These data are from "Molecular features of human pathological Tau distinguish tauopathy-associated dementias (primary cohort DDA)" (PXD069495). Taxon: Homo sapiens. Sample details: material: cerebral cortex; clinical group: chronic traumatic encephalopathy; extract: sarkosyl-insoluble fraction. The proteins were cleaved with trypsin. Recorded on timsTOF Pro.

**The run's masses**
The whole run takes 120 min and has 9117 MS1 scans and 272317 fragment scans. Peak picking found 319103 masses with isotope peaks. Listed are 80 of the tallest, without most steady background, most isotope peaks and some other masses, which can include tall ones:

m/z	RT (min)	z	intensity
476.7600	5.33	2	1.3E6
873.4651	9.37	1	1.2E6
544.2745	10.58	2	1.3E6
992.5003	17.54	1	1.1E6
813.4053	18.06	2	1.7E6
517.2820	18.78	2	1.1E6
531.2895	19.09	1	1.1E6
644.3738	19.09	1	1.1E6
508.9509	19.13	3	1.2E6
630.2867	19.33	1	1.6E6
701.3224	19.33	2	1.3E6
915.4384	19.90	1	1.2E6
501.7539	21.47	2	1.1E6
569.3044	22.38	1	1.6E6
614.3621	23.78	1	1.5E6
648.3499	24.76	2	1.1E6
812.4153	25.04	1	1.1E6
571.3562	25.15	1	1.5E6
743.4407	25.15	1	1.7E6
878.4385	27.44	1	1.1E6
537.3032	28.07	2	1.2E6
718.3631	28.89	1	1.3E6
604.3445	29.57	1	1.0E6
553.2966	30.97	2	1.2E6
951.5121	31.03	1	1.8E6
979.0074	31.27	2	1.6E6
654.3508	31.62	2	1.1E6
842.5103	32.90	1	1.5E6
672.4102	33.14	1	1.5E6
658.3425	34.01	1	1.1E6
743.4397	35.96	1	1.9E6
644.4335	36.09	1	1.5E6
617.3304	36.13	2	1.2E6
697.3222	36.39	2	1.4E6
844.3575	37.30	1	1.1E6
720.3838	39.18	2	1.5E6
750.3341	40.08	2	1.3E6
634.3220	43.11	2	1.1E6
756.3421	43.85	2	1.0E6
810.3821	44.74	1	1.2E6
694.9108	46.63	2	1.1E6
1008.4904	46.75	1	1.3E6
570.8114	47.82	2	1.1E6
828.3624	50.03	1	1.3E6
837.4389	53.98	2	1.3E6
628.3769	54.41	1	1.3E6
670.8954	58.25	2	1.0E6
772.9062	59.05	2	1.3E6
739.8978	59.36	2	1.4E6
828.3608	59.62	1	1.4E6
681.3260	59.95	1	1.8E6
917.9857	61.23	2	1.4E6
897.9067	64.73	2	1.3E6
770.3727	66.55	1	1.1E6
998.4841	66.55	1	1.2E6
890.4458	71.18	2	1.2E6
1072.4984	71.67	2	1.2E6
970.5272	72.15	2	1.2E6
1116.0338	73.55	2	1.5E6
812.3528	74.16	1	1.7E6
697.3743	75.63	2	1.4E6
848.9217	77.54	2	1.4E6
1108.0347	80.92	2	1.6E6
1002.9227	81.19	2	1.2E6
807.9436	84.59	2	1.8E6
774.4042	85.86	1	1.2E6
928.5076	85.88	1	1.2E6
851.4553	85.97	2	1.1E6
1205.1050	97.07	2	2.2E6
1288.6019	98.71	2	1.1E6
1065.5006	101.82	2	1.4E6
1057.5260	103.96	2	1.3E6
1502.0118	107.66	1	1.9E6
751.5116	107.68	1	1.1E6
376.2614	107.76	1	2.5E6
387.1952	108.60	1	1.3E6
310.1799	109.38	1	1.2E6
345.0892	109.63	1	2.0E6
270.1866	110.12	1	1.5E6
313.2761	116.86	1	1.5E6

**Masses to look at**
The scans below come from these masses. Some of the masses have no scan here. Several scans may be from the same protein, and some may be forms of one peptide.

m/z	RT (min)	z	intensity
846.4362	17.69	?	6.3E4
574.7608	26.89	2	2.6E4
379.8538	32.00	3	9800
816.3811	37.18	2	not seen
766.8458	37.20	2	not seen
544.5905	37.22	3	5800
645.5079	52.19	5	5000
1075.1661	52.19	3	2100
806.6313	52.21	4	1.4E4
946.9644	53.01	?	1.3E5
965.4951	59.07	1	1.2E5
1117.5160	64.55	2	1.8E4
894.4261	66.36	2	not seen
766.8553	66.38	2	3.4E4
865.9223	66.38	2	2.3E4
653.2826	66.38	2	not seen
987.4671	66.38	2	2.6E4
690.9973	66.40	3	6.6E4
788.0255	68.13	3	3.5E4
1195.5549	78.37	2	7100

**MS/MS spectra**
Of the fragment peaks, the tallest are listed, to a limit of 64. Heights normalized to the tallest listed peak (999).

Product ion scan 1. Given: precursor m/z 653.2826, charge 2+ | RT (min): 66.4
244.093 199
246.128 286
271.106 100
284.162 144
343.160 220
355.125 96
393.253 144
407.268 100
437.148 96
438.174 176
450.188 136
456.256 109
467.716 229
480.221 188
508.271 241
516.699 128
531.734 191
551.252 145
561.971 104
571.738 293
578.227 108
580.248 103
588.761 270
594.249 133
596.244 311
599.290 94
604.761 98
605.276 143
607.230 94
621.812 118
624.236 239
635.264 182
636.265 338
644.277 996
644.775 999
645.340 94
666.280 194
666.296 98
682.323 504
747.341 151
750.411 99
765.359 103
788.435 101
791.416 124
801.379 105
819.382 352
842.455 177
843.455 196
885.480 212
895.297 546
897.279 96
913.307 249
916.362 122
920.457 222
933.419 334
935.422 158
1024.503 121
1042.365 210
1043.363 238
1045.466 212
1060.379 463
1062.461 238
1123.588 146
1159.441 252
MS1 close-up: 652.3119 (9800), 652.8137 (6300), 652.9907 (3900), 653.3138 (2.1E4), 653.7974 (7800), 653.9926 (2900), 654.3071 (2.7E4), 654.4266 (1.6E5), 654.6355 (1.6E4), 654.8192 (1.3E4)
Peak labels:
y3 +FVK: 393.253
y4 +D: 508.271
y5 +C(pam): 682.323
y6 +H: 819.382
y7 +N: 933.419
y8 +E: 1062.461
y8++: 531.734
y9++ +N: 588.761
b2 +EN: 244.093
b5 +ENH: 624.236
b7 +C(pam)D: 913.307
b8 +F: 1060.379
b9 +V: 1159.441
y6-H2O: 801.379
y9-NH3++: 580.248
b3-H2O: 355.125
b7-H2O: 895.297
b8-H2O: 1042.365
b8-NH3: 1043.363
a5: 596.244
precursor-H2O++: 644.277
precursor-NH3++: 644.775
internal-C(pam)DF: 437.148
Rank 1: ENENHC(pam)DFVK (prob. 99%)
Source protein: Septin-11 (SEPTIN11, Q9NVA2) (or a close relative)

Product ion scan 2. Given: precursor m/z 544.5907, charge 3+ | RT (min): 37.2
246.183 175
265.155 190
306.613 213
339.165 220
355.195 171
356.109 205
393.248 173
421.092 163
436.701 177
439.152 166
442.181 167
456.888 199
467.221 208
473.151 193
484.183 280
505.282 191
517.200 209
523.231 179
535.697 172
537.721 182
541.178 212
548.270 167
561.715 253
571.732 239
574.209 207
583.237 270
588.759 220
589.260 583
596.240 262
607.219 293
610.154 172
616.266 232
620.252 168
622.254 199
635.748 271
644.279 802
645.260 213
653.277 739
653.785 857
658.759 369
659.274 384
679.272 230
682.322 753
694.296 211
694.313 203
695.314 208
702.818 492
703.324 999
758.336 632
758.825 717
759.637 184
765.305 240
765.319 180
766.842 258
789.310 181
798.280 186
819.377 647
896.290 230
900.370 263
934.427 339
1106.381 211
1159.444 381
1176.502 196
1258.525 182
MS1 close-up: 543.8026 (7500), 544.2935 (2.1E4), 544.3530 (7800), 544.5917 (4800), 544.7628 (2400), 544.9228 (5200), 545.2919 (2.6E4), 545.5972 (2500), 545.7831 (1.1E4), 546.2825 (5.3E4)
Compared with scan 1, this peptide measures about 326.20 Da heavier. Shared peaks include that scan's y3, y5, y6 and y9++.
Peak labels:
y2 +VK: 246.183
y3 +F: 393.248
y5 +C(pam)D: 682.322
y6 +H: 819.377
y7++ +N: 467.221
y9 +NE: 1176.502
y9++: 588.759
y10++ +E: 653.277
y11++ +V: 702.818
y12++ +Q: 766.842
b10++: 620.252
y8-NH3++: 523.231
y10-H2O++: 644.279
y11-NH3++: 694.296
y12-NH3++: 758.336
internal-NHC(pam)D: 541.178
internal-HC(pam)DF: 574.209
Rank 1: VQVENENHC(pam)DFVK (prob. 99%)
Source protein: Septin-11 (SEPTIN11, Q9NVA2) (or a close relative)

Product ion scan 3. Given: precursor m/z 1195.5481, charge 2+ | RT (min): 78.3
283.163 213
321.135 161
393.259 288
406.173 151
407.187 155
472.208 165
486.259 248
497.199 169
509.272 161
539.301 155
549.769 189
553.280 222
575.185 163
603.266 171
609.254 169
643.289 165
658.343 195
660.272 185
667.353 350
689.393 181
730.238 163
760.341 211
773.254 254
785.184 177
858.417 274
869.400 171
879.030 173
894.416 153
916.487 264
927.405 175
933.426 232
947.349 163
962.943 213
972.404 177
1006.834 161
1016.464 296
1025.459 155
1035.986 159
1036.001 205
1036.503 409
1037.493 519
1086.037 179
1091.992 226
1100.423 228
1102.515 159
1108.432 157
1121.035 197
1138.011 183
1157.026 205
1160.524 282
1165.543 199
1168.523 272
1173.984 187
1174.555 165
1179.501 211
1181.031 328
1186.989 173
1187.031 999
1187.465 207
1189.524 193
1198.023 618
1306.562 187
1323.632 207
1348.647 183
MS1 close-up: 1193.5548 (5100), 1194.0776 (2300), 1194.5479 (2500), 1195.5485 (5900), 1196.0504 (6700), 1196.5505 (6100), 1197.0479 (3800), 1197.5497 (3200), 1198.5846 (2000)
Peak labels: nothing assigned
Rank 1: none found

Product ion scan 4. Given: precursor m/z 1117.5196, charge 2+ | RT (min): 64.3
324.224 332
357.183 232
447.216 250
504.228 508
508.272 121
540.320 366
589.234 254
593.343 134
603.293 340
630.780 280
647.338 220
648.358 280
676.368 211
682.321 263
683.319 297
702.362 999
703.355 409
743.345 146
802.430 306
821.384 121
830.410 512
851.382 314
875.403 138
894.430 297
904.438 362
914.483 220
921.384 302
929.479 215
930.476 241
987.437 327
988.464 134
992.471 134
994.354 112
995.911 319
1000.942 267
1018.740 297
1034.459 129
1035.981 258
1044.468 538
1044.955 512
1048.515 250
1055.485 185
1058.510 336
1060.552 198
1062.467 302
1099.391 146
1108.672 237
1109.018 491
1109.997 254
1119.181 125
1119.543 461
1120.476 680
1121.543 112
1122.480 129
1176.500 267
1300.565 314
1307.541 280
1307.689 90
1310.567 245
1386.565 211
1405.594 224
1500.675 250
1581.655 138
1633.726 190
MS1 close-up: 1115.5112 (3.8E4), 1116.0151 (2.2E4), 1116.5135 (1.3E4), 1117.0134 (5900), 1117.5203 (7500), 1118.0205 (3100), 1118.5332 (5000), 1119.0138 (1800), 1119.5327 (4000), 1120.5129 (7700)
Compared with scan 2, this peptide measures about 602.27 Da heavier. The peaks in common include that scan's y5 and y9. Shifted by that mass, divided by the ion's charge: scan 2's b10++ to 921.384 (b15++ here).
Peak labels:
y4: 508.272
y5 +C(pam): 682.321
y8 +ENH: 1062.467
y9 +N: 1176.500
y15++: 894.430
y17++ +PW: 1035.981
b4: 504.228
b5 +V: 603.293
b6 +V: 702.362
b7 +Q: 830.410
b8 +V: 929.479
b9 +E: 1058.510
b15++: 921.384
b17++ +FV: 1044.468
precursor-NH3++: 1109.018
b8 M+1: 930.476
Rank 1: YPWGVVQVENENHC(pam)DFVK (prob. 99%)
Source protein: Septin-11 (SEPTIN11, Q9NVA2) (or a close relative)

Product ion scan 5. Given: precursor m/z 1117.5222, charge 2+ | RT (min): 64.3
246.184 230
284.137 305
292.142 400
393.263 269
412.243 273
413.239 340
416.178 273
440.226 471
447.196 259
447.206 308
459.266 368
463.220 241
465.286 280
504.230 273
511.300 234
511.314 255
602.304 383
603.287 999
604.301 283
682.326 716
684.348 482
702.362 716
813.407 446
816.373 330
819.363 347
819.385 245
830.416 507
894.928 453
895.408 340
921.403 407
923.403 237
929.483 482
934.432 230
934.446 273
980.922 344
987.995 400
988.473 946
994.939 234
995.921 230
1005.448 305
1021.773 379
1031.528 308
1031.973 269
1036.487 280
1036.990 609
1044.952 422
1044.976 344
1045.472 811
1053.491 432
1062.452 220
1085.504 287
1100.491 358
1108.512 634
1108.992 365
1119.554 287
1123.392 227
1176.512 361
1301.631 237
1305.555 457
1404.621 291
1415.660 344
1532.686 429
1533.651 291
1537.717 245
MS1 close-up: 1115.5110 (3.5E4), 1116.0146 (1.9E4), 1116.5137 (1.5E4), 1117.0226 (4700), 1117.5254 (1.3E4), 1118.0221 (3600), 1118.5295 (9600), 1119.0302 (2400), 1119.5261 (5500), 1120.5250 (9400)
The same precursor as scan 4 and at about the same time. The peaks in common include that scan's b5, b6, b7, b8, b15++, y5, y8 and y9.
Peak labels:
y2 +VK: 246.184
y5 +C(pam)DF: 682.326
y6 +H: 819.385
y8 +EN: 1062.452
y9 +N: 1176.512
y10 +E: 1305.555
y11 +V: 1404.621
y12 +Q: 1532.686
y13++ +V: 816.373
b3 +YPW: 447.206
b4 +G: 504.230
b5 +V: 603.287
b6 +V: 702.362
b7 +Q: 830.416
b8 +V: 929.483
b11 +ENE: 1301.631
b12 +N: 1415.660
b15++ +HC(pam)D: 921.403
b16++ +F: 994.939
b6-H2O: 684.348
b7-NH3: 813.407
precursor-H2O++: 1108.512
precursor-NH3++: 1108.992
internal-PW: 284.137
internal-PWGV: 440.226
Rank 1: YPWGVVQVENENHC(pam)DFVK (prob. 95%)
Source protein: Septin-11 (SEPTIN11, Q9NVA2) (or a close relative)

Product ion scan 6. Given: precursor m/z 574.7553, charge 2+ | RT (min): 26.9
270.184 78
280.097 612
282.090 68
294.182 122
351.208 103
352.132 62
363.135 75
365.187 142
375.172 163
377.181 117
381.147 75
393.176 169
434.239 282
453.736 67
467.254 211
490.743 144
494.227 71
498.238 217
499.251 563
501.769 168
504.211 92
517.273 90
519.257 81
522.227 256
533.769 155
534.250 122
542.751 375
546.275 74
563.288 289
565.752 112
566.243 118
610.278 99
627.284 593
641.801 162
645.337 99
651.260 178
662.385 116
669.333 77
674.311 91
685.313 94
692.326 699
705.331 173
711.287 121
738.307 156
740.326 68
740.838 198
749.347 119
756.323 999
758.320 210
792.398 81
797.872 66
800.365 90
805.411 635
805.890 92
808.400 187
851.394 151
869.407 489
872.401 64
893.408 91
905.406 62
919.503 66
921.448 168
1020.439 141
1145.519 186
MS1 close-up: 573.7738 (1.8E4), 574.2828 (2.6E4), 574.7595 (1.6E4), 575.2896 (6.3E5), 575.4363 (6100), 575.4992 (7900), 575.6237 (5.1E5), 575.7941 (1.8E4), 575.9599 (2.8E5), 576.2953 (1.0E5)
Peak labels:
y2 +FK: 294.182
y3 +G: 351.208
y4 +M(ox): 498.238
y5 +E: 627.284
y6 +E: 756.323
y7 +L: 869.407
y8++ +K: 499.251
b2 +C(triox)K: 280.097
b3 +L: 393.176
b4 +E: 522.227
b5 +E: 651.260
y4-CH4SO: 434.239
y6-CH4SO: 692.326
y6-H2O: 738.307
y7-CH4SO: 805.411
y7-H2O: 851.394
y8-CH4SO++: 467.254
y8-NH3++: 490.743
b3-H2O: 375.172
b4-H2O: 504.211
a3: 365.187
a4: 494.227
precursor-CH4SO++: 542.751
precursor-H2O++: 565.752
precursor-NH3++: 566.243
internal-M(ox)GF: 352.132
Rank 1: C(triox)KLEEM(ox)GFK (prob. 85%) or something unlisted (prob. 15%)
Source protein: Septin-11 (SEPTIN11, Q9NVA2) (or a close relative)

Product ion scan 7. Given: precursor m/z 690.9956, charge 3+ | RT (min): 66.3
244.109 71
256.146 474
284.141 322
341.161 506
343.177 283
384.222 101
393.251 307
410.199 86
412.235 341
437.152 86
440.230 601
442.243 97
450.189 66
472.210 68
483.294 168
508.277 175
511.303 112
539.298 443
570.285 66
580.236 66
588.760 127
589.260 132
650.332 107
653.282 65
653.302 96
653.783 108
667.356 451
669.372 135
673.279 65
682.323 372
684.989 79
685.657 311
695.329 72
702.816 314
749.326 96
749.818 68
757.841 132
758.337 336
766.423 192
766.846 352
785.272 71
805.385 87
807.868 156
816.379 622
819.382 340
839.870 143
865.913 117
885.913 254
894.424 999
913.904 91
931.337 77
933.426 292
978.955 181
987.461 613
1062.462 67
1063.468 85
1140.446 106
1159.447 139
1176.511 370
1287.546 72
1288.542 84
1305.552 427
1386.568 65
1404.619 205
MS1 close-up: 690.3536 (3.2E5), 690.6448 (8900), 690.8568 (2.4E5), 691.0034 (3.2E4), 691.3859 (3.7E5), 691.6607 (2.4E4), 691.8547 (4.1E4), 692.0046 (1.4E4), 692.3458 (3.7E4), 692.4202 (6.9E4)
Against scan 4, the neutral mass is about 163.06 Da lighter. Shared peaks include that scan's y4, y5, y8, y9 and y15++. Shifted by that mass: scan 4's b4 to 341.161 (b3 here), b5 to 440.230 (b4 here), b6 to 539.298 (b5 here), b7 to 667.356 (b6 here), b8 to 766.423 (b7 here).
Peak labels:
y3 +FVK: 393.251
y4 +D: 508.277
y5 +C(pam): 682.323
y6 +H: 819.382
y6++: 410.199
y7 +N: 933.426
y8 +E: 1062.462
y9 +N: 1176.511
y9++: 588.760
y10 +E: 1305.552
y10++: 653.282
y11 +V: 1404.619
y11++: 702.816
y12++ +Q: 766.846
y13++ +V: 816.379
y14++ +V: 865.913
y15++ +G: 894.424
y16++ +W: 987.461
b2 +PW: 284.141
b3 +G: 341.161
b4 +V: 440.230
b5 +V: 539.298
b6 +Q: 667.356
b7 +V: 766.423
b12++: 695.329
b14++ +C(pam)D: 839.870
y10-H2O: 1287.546
y12-H2O++: 757.841
y12-NH3++: 758.337
y13-NH3++: 807.868
y15-NH3++: 885.913
y16-NH3++: 978.955
b6-NH3: 650.332
a2: 256.146
a4: 412.235
a5: 511.303
precursor-H2O+++: 684.989
internal-WG: 244.109
internal-WGV: 343.177
internal-GVVQ: 384.222
internal-C(pam)DF: 437.152
internal-WGVV: 442.243
y9++ M+1: 589.260
y8 M+1: 1063.468
y10-H2O M+1: 1288.542
Rank 1: PWGVVQVENENHC(pam)DFVK (prob. 99%)
Source protein: Septin-11 (SEPTIN11, Q9NVA2) (or a close relative)

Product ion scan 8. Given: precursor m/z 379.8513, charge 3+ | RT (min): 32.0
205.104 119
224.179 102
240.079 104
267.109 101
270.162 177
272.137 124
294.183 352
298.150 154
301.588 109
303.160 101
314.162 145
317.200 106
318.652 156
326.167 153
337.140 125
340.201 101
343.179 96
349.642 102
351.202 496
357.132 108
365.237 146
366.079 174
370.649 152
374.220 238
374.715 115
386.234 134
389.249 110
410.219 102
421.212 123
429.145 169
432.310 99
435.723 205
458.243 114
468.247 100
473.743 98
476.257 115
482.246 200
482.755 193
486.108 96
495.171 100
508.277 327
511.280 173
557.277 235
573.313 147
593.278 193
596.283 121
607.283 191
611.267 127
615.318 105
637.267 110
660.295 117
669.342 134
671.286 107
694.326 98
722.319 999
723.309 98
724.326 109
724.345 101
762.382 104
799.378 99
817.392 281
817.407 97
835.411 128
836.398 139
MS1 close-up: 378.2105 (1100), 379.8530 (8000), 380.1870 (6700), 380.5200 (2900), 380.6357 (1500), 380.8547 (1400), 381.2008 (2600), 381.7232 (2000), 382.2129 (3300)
Peak labels:
y2 +FK: 294.183
y3 +G: 351.202
y4 +M: 482.246
y5 +E(-h2o): 593.278
y6 +E: 722.319
y7 +L: 835.411
y7-H2O: 817.392
y8-NH3++: 473.743
internal-EE(-h2o)MG: 429.145
Rank 1: C(pam)KLEE(-h2o)MGFK (prob. 60%) or C(pam)KLE(-h2o)EMGFK (prob. 30%)
Source protein: Septin-11 (SEPTIN11, Q9NVA2) (or a close relative)

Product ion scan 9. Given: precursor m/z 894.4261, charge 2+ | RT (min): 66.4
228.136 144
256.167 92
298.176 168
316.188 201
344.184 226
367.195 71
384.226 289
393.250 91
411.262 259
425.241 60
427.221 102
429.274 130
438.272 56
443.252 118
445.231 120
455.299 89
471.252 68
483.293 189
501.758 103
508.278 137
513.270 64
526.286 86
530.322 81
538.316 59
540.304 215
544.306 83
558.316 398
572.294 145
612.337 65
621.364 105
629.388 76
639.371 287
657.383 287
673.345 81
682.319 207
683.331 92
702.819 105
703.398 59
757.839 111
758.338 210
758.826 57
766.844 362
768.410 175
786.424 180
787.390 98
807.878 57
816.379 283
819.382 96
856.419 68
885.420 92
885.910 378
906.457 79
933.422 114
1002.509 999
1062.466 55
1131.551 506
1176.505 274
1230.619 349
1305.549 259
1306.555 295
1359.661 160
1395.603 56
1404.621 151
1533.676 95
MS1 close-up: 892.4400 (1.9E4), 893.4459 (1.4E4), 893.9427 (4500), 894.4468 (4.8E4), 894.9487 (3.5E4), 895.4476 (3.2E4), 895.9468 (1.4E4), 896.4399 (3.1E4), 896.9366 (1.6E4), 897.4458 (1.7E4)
Relative to scan 2, the neutral mass is about 156.09 Da heavier. Recurring here: scan 2's y3, y5, y6, y9, y11++ and y12++.
Peak labels:
y3 +FVK: 393.250
y4 +D: 508.278
y5 +C(pam): 682.319
y6 +H: 819.382
y7 +N: 933.422
y8 +E: 1062.466
y9 +N: 1176.505
y10 +E: 1305.549
y11 +V: 1404.621
y11++: 702.819
y12++ +Q: 766.844
y13++ +V: 816.379
b3 +GVV: 256.167
b4 +Q: 384.226
b5 +V: 483.293
b6 +E: 612.337
b12: 1395.603
y12-H2O++: 757.839
y12-NH3++: 758.338
y13-NH3++: 807.878
b4-NH3: 367.195
a5: 455.299
precursor-H2O++: 885.420
precursor-NH3++: 885.910
y10 M+1: 1306.555
Rank 1: GVVQVENENHC(pam)DFVK (prob. 99%)
Source protein: Septin-11 (SEPTIN11, Q9NVA2) (or a close relative)

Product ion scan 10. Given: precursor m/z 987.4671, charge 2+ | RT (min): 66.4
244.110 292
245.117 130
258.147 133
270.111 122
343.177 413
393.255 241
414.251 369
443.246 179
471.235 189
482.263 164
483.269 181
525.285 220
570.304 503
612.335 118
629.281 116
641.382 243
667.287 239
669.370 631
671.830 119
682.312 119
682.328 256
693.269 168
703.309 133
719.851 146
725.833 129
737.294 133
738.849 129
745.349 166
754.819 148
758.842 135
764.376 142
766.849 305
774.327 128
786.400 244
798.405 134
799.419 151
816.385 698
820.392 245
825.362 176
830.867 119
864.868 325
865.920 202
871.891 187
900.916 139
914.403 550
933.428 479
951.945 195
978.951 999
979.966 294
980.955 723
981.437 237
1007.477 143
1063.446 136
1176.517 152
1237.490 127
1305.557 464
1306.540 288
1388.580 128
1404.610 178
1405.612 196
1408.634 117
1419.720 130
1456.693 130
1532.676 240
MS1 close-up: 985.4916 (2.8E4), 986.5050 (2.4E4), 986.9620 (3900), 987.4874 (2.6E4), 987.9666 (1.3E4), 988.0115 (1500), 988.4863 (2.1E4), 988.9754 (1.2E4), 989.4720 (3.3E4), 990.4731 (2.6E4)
Compared with scan 7, the neutral mass is about 97.05 Da lighter. The peaks in common include scan 7's y5, y7, y9, y10, y11, y12++, y13++ and y14++. Shifted by that mass: that scan's b3 to 244.110 (b2 here), b4 to 343.177 (b3 here), b6 to 570.304 (b5 here), b7 to 669.370 (b6 here).
Peak labels:
y3 +FVK: 393.255
y5 +C(pam)D: 682.328
y7 +NH: 933.428
y9 +NE: 1176.517
y10 +E: 1305.557
y11 +V: 1404.610
y12 +Q: 1532.676
y12++: 766.849
y13++ +V: 816.385
y14++ +V: 865.920
b2 +WG: 244.110
b3 +V: 343.177
b5 +VQ: 570.304
b6 +V: 669.370
b7 +E: 798.405
b14++: 864.868
b15++ +V: 914.403
a6: 641.382
precursor-NH3++: 978.951
y11 M+1: 1405.612
Rank 1: WGVVQVENENHC(pam)DFVK (prob. 98%)
Source protein: Septin-11 (SEPTIN11, Q9NVA2) (or a close relative)

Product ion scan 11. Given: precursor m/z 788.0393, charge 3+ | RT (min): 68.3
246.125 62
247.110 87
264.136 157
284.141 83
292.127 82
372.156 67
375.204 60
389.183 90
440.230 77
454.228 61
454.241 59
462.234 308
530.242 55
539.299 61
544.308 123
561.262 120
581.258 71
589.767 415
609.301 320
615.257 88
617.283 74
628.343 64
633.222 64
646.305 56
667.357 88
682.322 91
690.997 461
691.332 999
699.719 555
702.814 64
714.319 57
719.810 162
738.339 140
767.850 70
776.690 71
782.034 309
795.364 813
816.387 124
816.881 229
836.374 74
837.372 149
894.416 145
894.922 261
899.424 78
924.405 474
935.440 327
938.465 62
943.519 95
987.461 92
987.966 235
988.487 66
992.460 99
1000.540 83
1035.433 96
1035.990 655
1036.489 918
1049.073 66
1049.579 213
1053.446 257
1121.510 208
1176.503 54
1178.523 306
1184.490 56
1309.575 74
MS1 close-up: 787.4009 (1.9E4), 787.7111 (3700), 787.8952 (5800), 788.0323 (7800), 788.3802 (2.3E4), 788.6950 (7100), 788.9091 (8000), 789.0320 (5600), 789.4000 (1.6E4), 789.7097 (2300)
Relative to scan 5, this peptide measures about 128.07 Da heavier. Shared peaks include that scan's y5, y9 and y13++.
Peak labels:
y5: 682.322
y9: 1176.503
y11++ +VE: 702.814
y13++ +VQ: 816.387
y15++ +GV: 894.416
y16++ +W: 987.461
y17++ +P: 1035.990
y17+++: 690.997
b2 +QY: 292.127
b3 +P: 389.183
y4-NH3++: 246.125
b3-NH3: 372.156
b5-NH3: 615.257
b6-NH3: 714.319
a2: 264.136
precursor-H2O+++: 782.034
y17+++ M+1: 691.332
y15++ M+1: 894.922
y17++ M+1: 1036.489
Rank 1: QYPWGVVQVENENHC(pam)DFVK (prob. 90%)
Source protein: Septin-11 (SEPTIN11, Q9NVA2) (or a close relative)

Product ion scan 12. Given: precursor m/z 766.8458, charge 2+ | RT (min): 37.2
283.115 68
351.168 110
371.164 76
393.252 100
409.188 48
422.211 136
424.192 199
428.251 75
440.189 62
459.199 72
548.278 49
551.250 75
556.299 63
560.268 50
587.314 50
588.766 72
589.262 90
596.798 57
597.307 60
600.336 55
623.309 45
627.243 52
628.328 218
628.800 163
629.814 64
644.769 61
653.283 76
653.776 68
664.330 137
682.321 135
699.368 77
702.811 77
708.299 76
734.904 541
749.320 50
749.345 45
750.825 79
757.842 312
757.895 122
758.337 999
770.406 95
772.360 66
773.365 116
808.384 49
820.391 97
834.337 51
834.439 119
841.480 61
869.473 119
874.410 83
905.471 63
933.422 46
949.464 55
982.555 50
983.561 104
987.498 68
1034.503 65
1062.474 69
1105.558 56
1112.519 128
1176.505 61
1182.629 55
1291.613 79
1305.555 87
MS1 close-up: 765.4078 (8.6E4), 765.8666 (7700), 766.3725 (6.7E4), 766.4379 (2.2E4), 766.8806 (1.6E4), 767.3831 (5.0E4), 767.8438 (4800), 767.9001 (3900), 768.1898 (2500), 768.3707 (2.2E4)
Against scan 2, this peptide measures about 99.07 Da lighter. Recurring here: scan 2's y3, y5, y9, y9++, y10++ and y11++.
Peak labels:
y3 +FVK: 393.252
y5 +C(pam)D: 682.321
y7 +NH: 933.422
y8 +E: 1062.474
y9 +N: 1176.505
y9++: 588.766
y10 +E: 1305.555
y10++: 653.283
y11++ +V: 702.811
y10-NH3++: 644.769
b7-NH3: 834.337
precursor-H2O++: 757.842
precursor-NH3++: 758.337
Rank 1: QVENENHC(pam)DFVK (prob. 99%)
Source protein: Septin-11 (SEPTIN11, Q9NVA2) (or a close relative)

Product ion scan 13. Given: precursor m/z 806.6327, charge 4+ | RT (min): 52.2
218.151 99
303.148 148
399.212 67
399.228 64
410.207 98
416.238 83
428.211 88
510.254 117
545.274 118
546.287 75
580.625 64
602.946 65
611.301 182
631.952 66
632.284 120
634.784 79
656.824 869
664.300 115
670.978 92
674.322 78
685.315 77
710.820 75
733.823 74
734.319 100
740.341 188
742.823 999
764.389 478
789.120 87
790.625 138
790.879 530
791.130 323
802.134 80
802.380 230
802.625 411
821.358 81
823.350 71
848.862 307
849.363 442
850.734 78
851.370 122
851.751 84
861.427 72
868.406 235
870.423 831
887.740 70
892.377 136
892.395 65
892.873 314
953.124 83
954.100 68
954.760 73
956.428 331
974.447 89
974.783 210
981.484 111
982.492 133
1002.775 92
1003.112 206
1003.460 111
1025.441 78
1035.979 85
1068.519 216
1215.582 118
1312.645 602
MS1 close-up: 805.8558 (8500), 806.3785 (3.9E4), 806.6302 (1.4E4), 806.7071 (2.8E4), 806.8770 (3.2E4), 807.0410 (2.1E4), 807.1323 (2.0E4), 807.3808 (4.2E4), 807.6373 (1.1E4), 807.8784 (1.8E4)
Peak labels:
y2 +AK: 218.151
y4 +YE: 510.254
y5 +T: 611.301
y6 +E: 740.341
y7 +Q: 868.406
y8 +L: 981.484
y9 +S: 1068.519
y10 +F: 1215.582
y11 +P: 1312.645
y11++: 656.824
y13++ +SK: 764.389
y15++ +PD: 870.423
y15+++: 580.625
y18++ +DTD: 1035.979
y22+++: 850.734
y25+++ +LEE: 974.447
b2 +C(pam)K: 303.148
b3 +L: 416.238
b4 +E: 545.274
b5 +E: 674.322
b6 +M(ox): 821.358
b8 +GF: 1025.441
b10++ +KD: 634.784
b11++ +T: 685.315
b12++ +D: 742.823
b14++ +PD: 848.862
b15++ +S: 892.377
b16++ +K: 956.428
b25+++: 1002.775
y7-NH3: 851.370
y15-H2O++: 861.427
b3-NH3: 399.212
b12-H2O++: 733.823
b12-NH3++: 734.319
precursor-CH4SO++++: 790.625
precursor-H2O++++: 802.134
precursor-NH3++++: 802.380
internal-PDSK: 428.211
precursor-NH3++++ M+1: 802.625
b14++ M+1: 849.363
y25+++ M+1: 974.783
y8 M+1: 982.492
b25+++ M+1: 1003.112
Rank 1: C(pam)KLEEM(ox)GFKDTDPDSKPFSLQETYEAK (prob. 99%)
Source protein: Septin-11 (SEPTIN11, Q9NVA2) (or a close relative)

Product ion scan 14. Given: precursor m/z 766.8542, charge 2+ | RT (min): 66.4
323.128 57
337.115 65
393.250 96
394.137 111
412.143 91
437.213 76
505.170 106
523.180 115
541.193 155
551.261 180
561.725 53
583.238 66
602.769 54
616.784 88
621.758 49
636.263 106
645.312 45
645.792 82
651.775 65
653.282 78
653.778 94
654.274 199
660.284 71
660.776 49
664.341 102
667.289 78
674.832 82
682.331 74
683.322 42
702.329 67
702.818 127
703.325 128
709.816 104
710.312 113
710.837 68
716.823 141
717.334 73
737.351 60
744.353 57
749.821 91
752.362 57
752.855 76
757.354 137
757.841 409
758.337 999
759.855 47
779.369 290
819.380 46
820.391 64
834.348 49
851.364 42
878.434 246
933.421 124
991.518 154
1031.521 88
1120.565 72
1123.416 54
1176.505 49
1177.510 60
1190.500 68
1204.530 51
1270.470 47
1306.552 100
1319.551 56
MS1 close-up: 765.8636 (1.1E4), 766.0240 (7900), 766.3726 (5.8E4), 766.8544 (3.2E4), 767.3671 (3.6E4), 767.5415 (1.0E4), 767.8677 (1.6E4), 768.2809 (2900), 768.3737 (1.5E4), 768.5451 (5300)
Same precursor as scan 12, but 29 min later. Shared peaks include scan 12's y3, y5, y7, y9, y10++ and y11++.
Peak labels:
y3 +FVK: 393.250
y5 +C(pam)D: 682.331
y6 +H: 819.380
y7 +N: 933.421
y9 +NE: 1176.505
y10++ +E: 653.282
y11++ +V: 702.818
b7: 851.364
b5-NH3: 583.238
b7-NH3: 834.348
b9-NH3: 1123.416
b9-H2O++: 561.725
b10-NH3: 1270.470
precursor-H2O++: 757.841
precursor-NH3++: 758.337
y10++ M+1: 653.778
y11++ M+1: 703.325
y9 M+1: 1177.510
Rank 1: QVENENHC(pam)DFVK (prob. 90%)
Source protein: Septin-11 (SEPTIN11, Q9NVA2) (or a close relative)

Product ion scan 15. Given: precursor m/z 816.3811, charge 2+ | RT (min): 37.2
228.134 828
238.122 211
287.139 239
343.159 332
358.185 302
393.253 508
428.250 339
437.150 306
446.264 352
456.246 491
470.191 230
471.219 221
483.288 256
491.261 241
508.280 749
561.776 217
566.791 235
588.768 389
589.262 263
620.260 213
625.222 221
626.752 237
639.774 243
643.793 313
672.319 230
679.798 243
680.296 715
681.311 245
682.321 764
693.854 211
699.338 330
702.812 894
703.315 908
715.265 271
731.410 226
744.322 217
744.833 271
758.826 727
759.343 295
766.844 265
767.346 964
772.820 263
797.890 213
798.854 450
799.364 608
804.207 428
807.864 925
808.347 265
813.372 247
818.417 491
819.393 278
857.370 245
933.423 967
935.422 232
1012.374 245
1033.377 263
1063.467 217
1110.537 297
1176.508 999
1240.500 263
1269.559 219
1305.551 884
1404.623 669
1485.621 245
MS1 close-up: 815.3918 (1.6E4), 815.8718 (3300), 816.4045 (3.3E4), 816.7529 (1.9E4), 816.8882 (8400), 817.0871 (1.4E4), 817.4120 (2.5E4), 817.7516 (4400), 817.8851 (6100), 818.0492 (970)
Same neutral mass as scan 2, in a different charge state and at about the same time. Shared peaks include scan 2's b10++, y3, y5, y6, y9, y9++, y11++ and y12++.
Peak labels:
y3 +FVK: 393.253
y4 +D: 508.280
y5 +C(pam): 682.321
y6 +H: 819.393
y7 +N: 933.423
y9 +NE: 1176.508
y9++: 588.768
y10 +E: 1305.551
y11 +V: 1404.623
y11++: 702.812
y12++ +Q: 766.844
b2 +VQ: 228.134
b4 +VE: 456.246
b6 +NE: 699.338
b7 +N: 813.372
b10++ +HC(pam)D: 620.260
b12 +FV: 1485.621
b6-H2O: 681.311
a4: 428.250
precursor-NH3++: 807.864
internal-VEN: 343.159
internal-C(pam)DF: 437.150
internal-QVEN: 471.219
y11++ M+1: 703.315
Rank 1: VQVENENHC(pam)DFVK (prob. 99%)
Source protein: Septin-11 (SEPTIN11, Q9NVA2) (or a close relative)

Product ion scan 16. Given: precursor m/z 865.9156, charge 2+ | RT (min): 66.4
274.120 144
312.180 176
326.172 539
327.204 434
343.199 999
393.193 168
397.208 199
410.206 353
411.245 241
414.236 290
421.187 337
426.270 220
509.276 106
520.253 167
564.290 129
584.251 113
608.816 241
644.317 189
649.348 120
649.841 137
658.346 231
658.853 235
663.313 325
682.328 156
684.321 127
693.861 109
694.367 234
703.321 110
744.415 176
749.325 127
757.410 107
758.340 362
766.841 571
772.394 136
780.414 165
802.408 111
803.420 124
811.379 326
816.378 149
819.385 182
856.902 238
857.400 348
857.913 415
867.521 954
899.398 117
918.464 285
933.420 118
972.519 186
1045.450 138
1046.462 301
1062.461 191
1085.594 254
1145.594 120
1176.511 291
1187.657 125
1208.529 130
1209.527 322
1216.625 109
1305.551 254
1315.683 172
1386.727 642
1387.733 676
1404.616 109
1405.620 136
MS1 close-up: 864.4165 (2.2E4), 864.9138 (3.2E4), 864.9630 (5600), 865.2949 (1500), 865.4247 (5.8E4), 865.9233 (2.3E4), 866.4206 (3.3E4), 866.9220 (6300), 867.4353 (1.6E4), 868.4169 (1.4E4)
Against scan 9, the neutral mass is about 57.02 Da lighter. The peaks in common include scan 9's y6, y7, y8, y9, y10, y11, y12++ and y13++. Shifted by that mass: that scan's b4 to 327.204 (b3 here), b5 to 426.270 (b4 here).
Peak labels:
y5: 682.328
y6 +H: 819.385
y7 +N: 933.420
y8 +E: 1062.461
y9 +N: 1176.511
y10 +E: 1305.551
y11 +V: 1404.616
y12++ +Q: 766.841
y13++ +V: 816.378
b3 +VVQ: 327.204
b4 +V: 426.270
y8-NH3: 1045.450
y12-NH3++: 758.340
precursor-H2O++: 856.902
precursor-NH3++: 857.400
y11 M+1: 1405.620
Rank 1: VVQVENENHC(pam)DFVK (prob. 99%)
Source protein: Septin-11 (SEPTIN11, Q9NVA2) (or a close relative)

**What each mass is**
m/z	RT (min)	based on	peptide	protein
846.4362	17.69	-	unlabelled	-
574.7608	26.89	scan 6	C(triox)KLEEM(ox)GFK	SEPTIN11 (or a close relative)
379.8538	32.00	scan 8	C(pam)KLEE(-h2o)MGFK (site uncertain)	SEPTIN11 (or a close relative)
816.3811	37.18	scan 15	VQVENENHC(pam)DFVK	SEPTIN11 (or a close relative)
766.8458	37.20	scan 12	QVENENHC(pam)DFVK	SEPTIN11 (or a close relative)
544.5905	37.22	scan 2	VQVENENHC(pam)DFVK	SEPTIN11 (or a close relative)
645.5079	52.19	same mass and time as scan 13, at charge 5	C(pam)KLEEM(ox)GFKDTDPDSKPFSLQETYEAK	SEPTIN11 (or a close relative)
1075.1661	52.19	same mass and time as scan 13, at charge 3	C(pam)KLEEM(ox)GFKDTDPDSKPFSLQETYEAK	SEPTIN11 (or a close relative)
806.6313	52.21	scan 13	C(pam)KLEEM(ox)GFKDTDPDSKPFSLQETYEAK	SEPTIN11 (or a close relative)
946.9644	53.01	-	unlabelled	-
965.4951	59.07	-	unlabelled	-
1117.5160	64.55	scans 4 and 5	YPWGVVQVENENHC(pam)DFVK	SEPTIN11 (or a close relative)
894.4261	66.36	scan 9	GVVQVENENHC(pam)DFVK	SEPTIN11 (or a close relative)
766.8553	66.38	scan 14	QVENENHC(pam)DFVK	SEPTIN11 (or a close relative)
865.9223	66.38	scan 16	VVQVENENHC(pam)DFVK	SEPTIN11 (or a close relative)
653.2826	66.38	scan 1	ENENHC(pam)DFVK	SEPTIN11 (or a close relative)
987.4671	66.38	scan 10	WGVVQVENENHC(pam)DFVK	SEPTIN11 (or a close relative)
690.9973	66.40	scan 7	PWGVVQVENENHC(pam)DFVK	SEPTIN11 (or a close relative)
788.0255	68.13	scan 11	QYPWGVVQVENENHC(pam)DFVK	SEPTIN11 (or a close relative)
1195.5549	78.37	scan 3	unlabelled	-

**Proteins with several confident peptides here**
- Scans 1, 2, 4, 5, 6, 7, 8, 9, 10, 11, 12, 13, 14, 15 and 16: 11 peptides of Septin-11 (SEPTIN11, Q9NVA2). These scans cover residues 254-272 and 300-326 of its 429 residues. Each could also come from a close relative.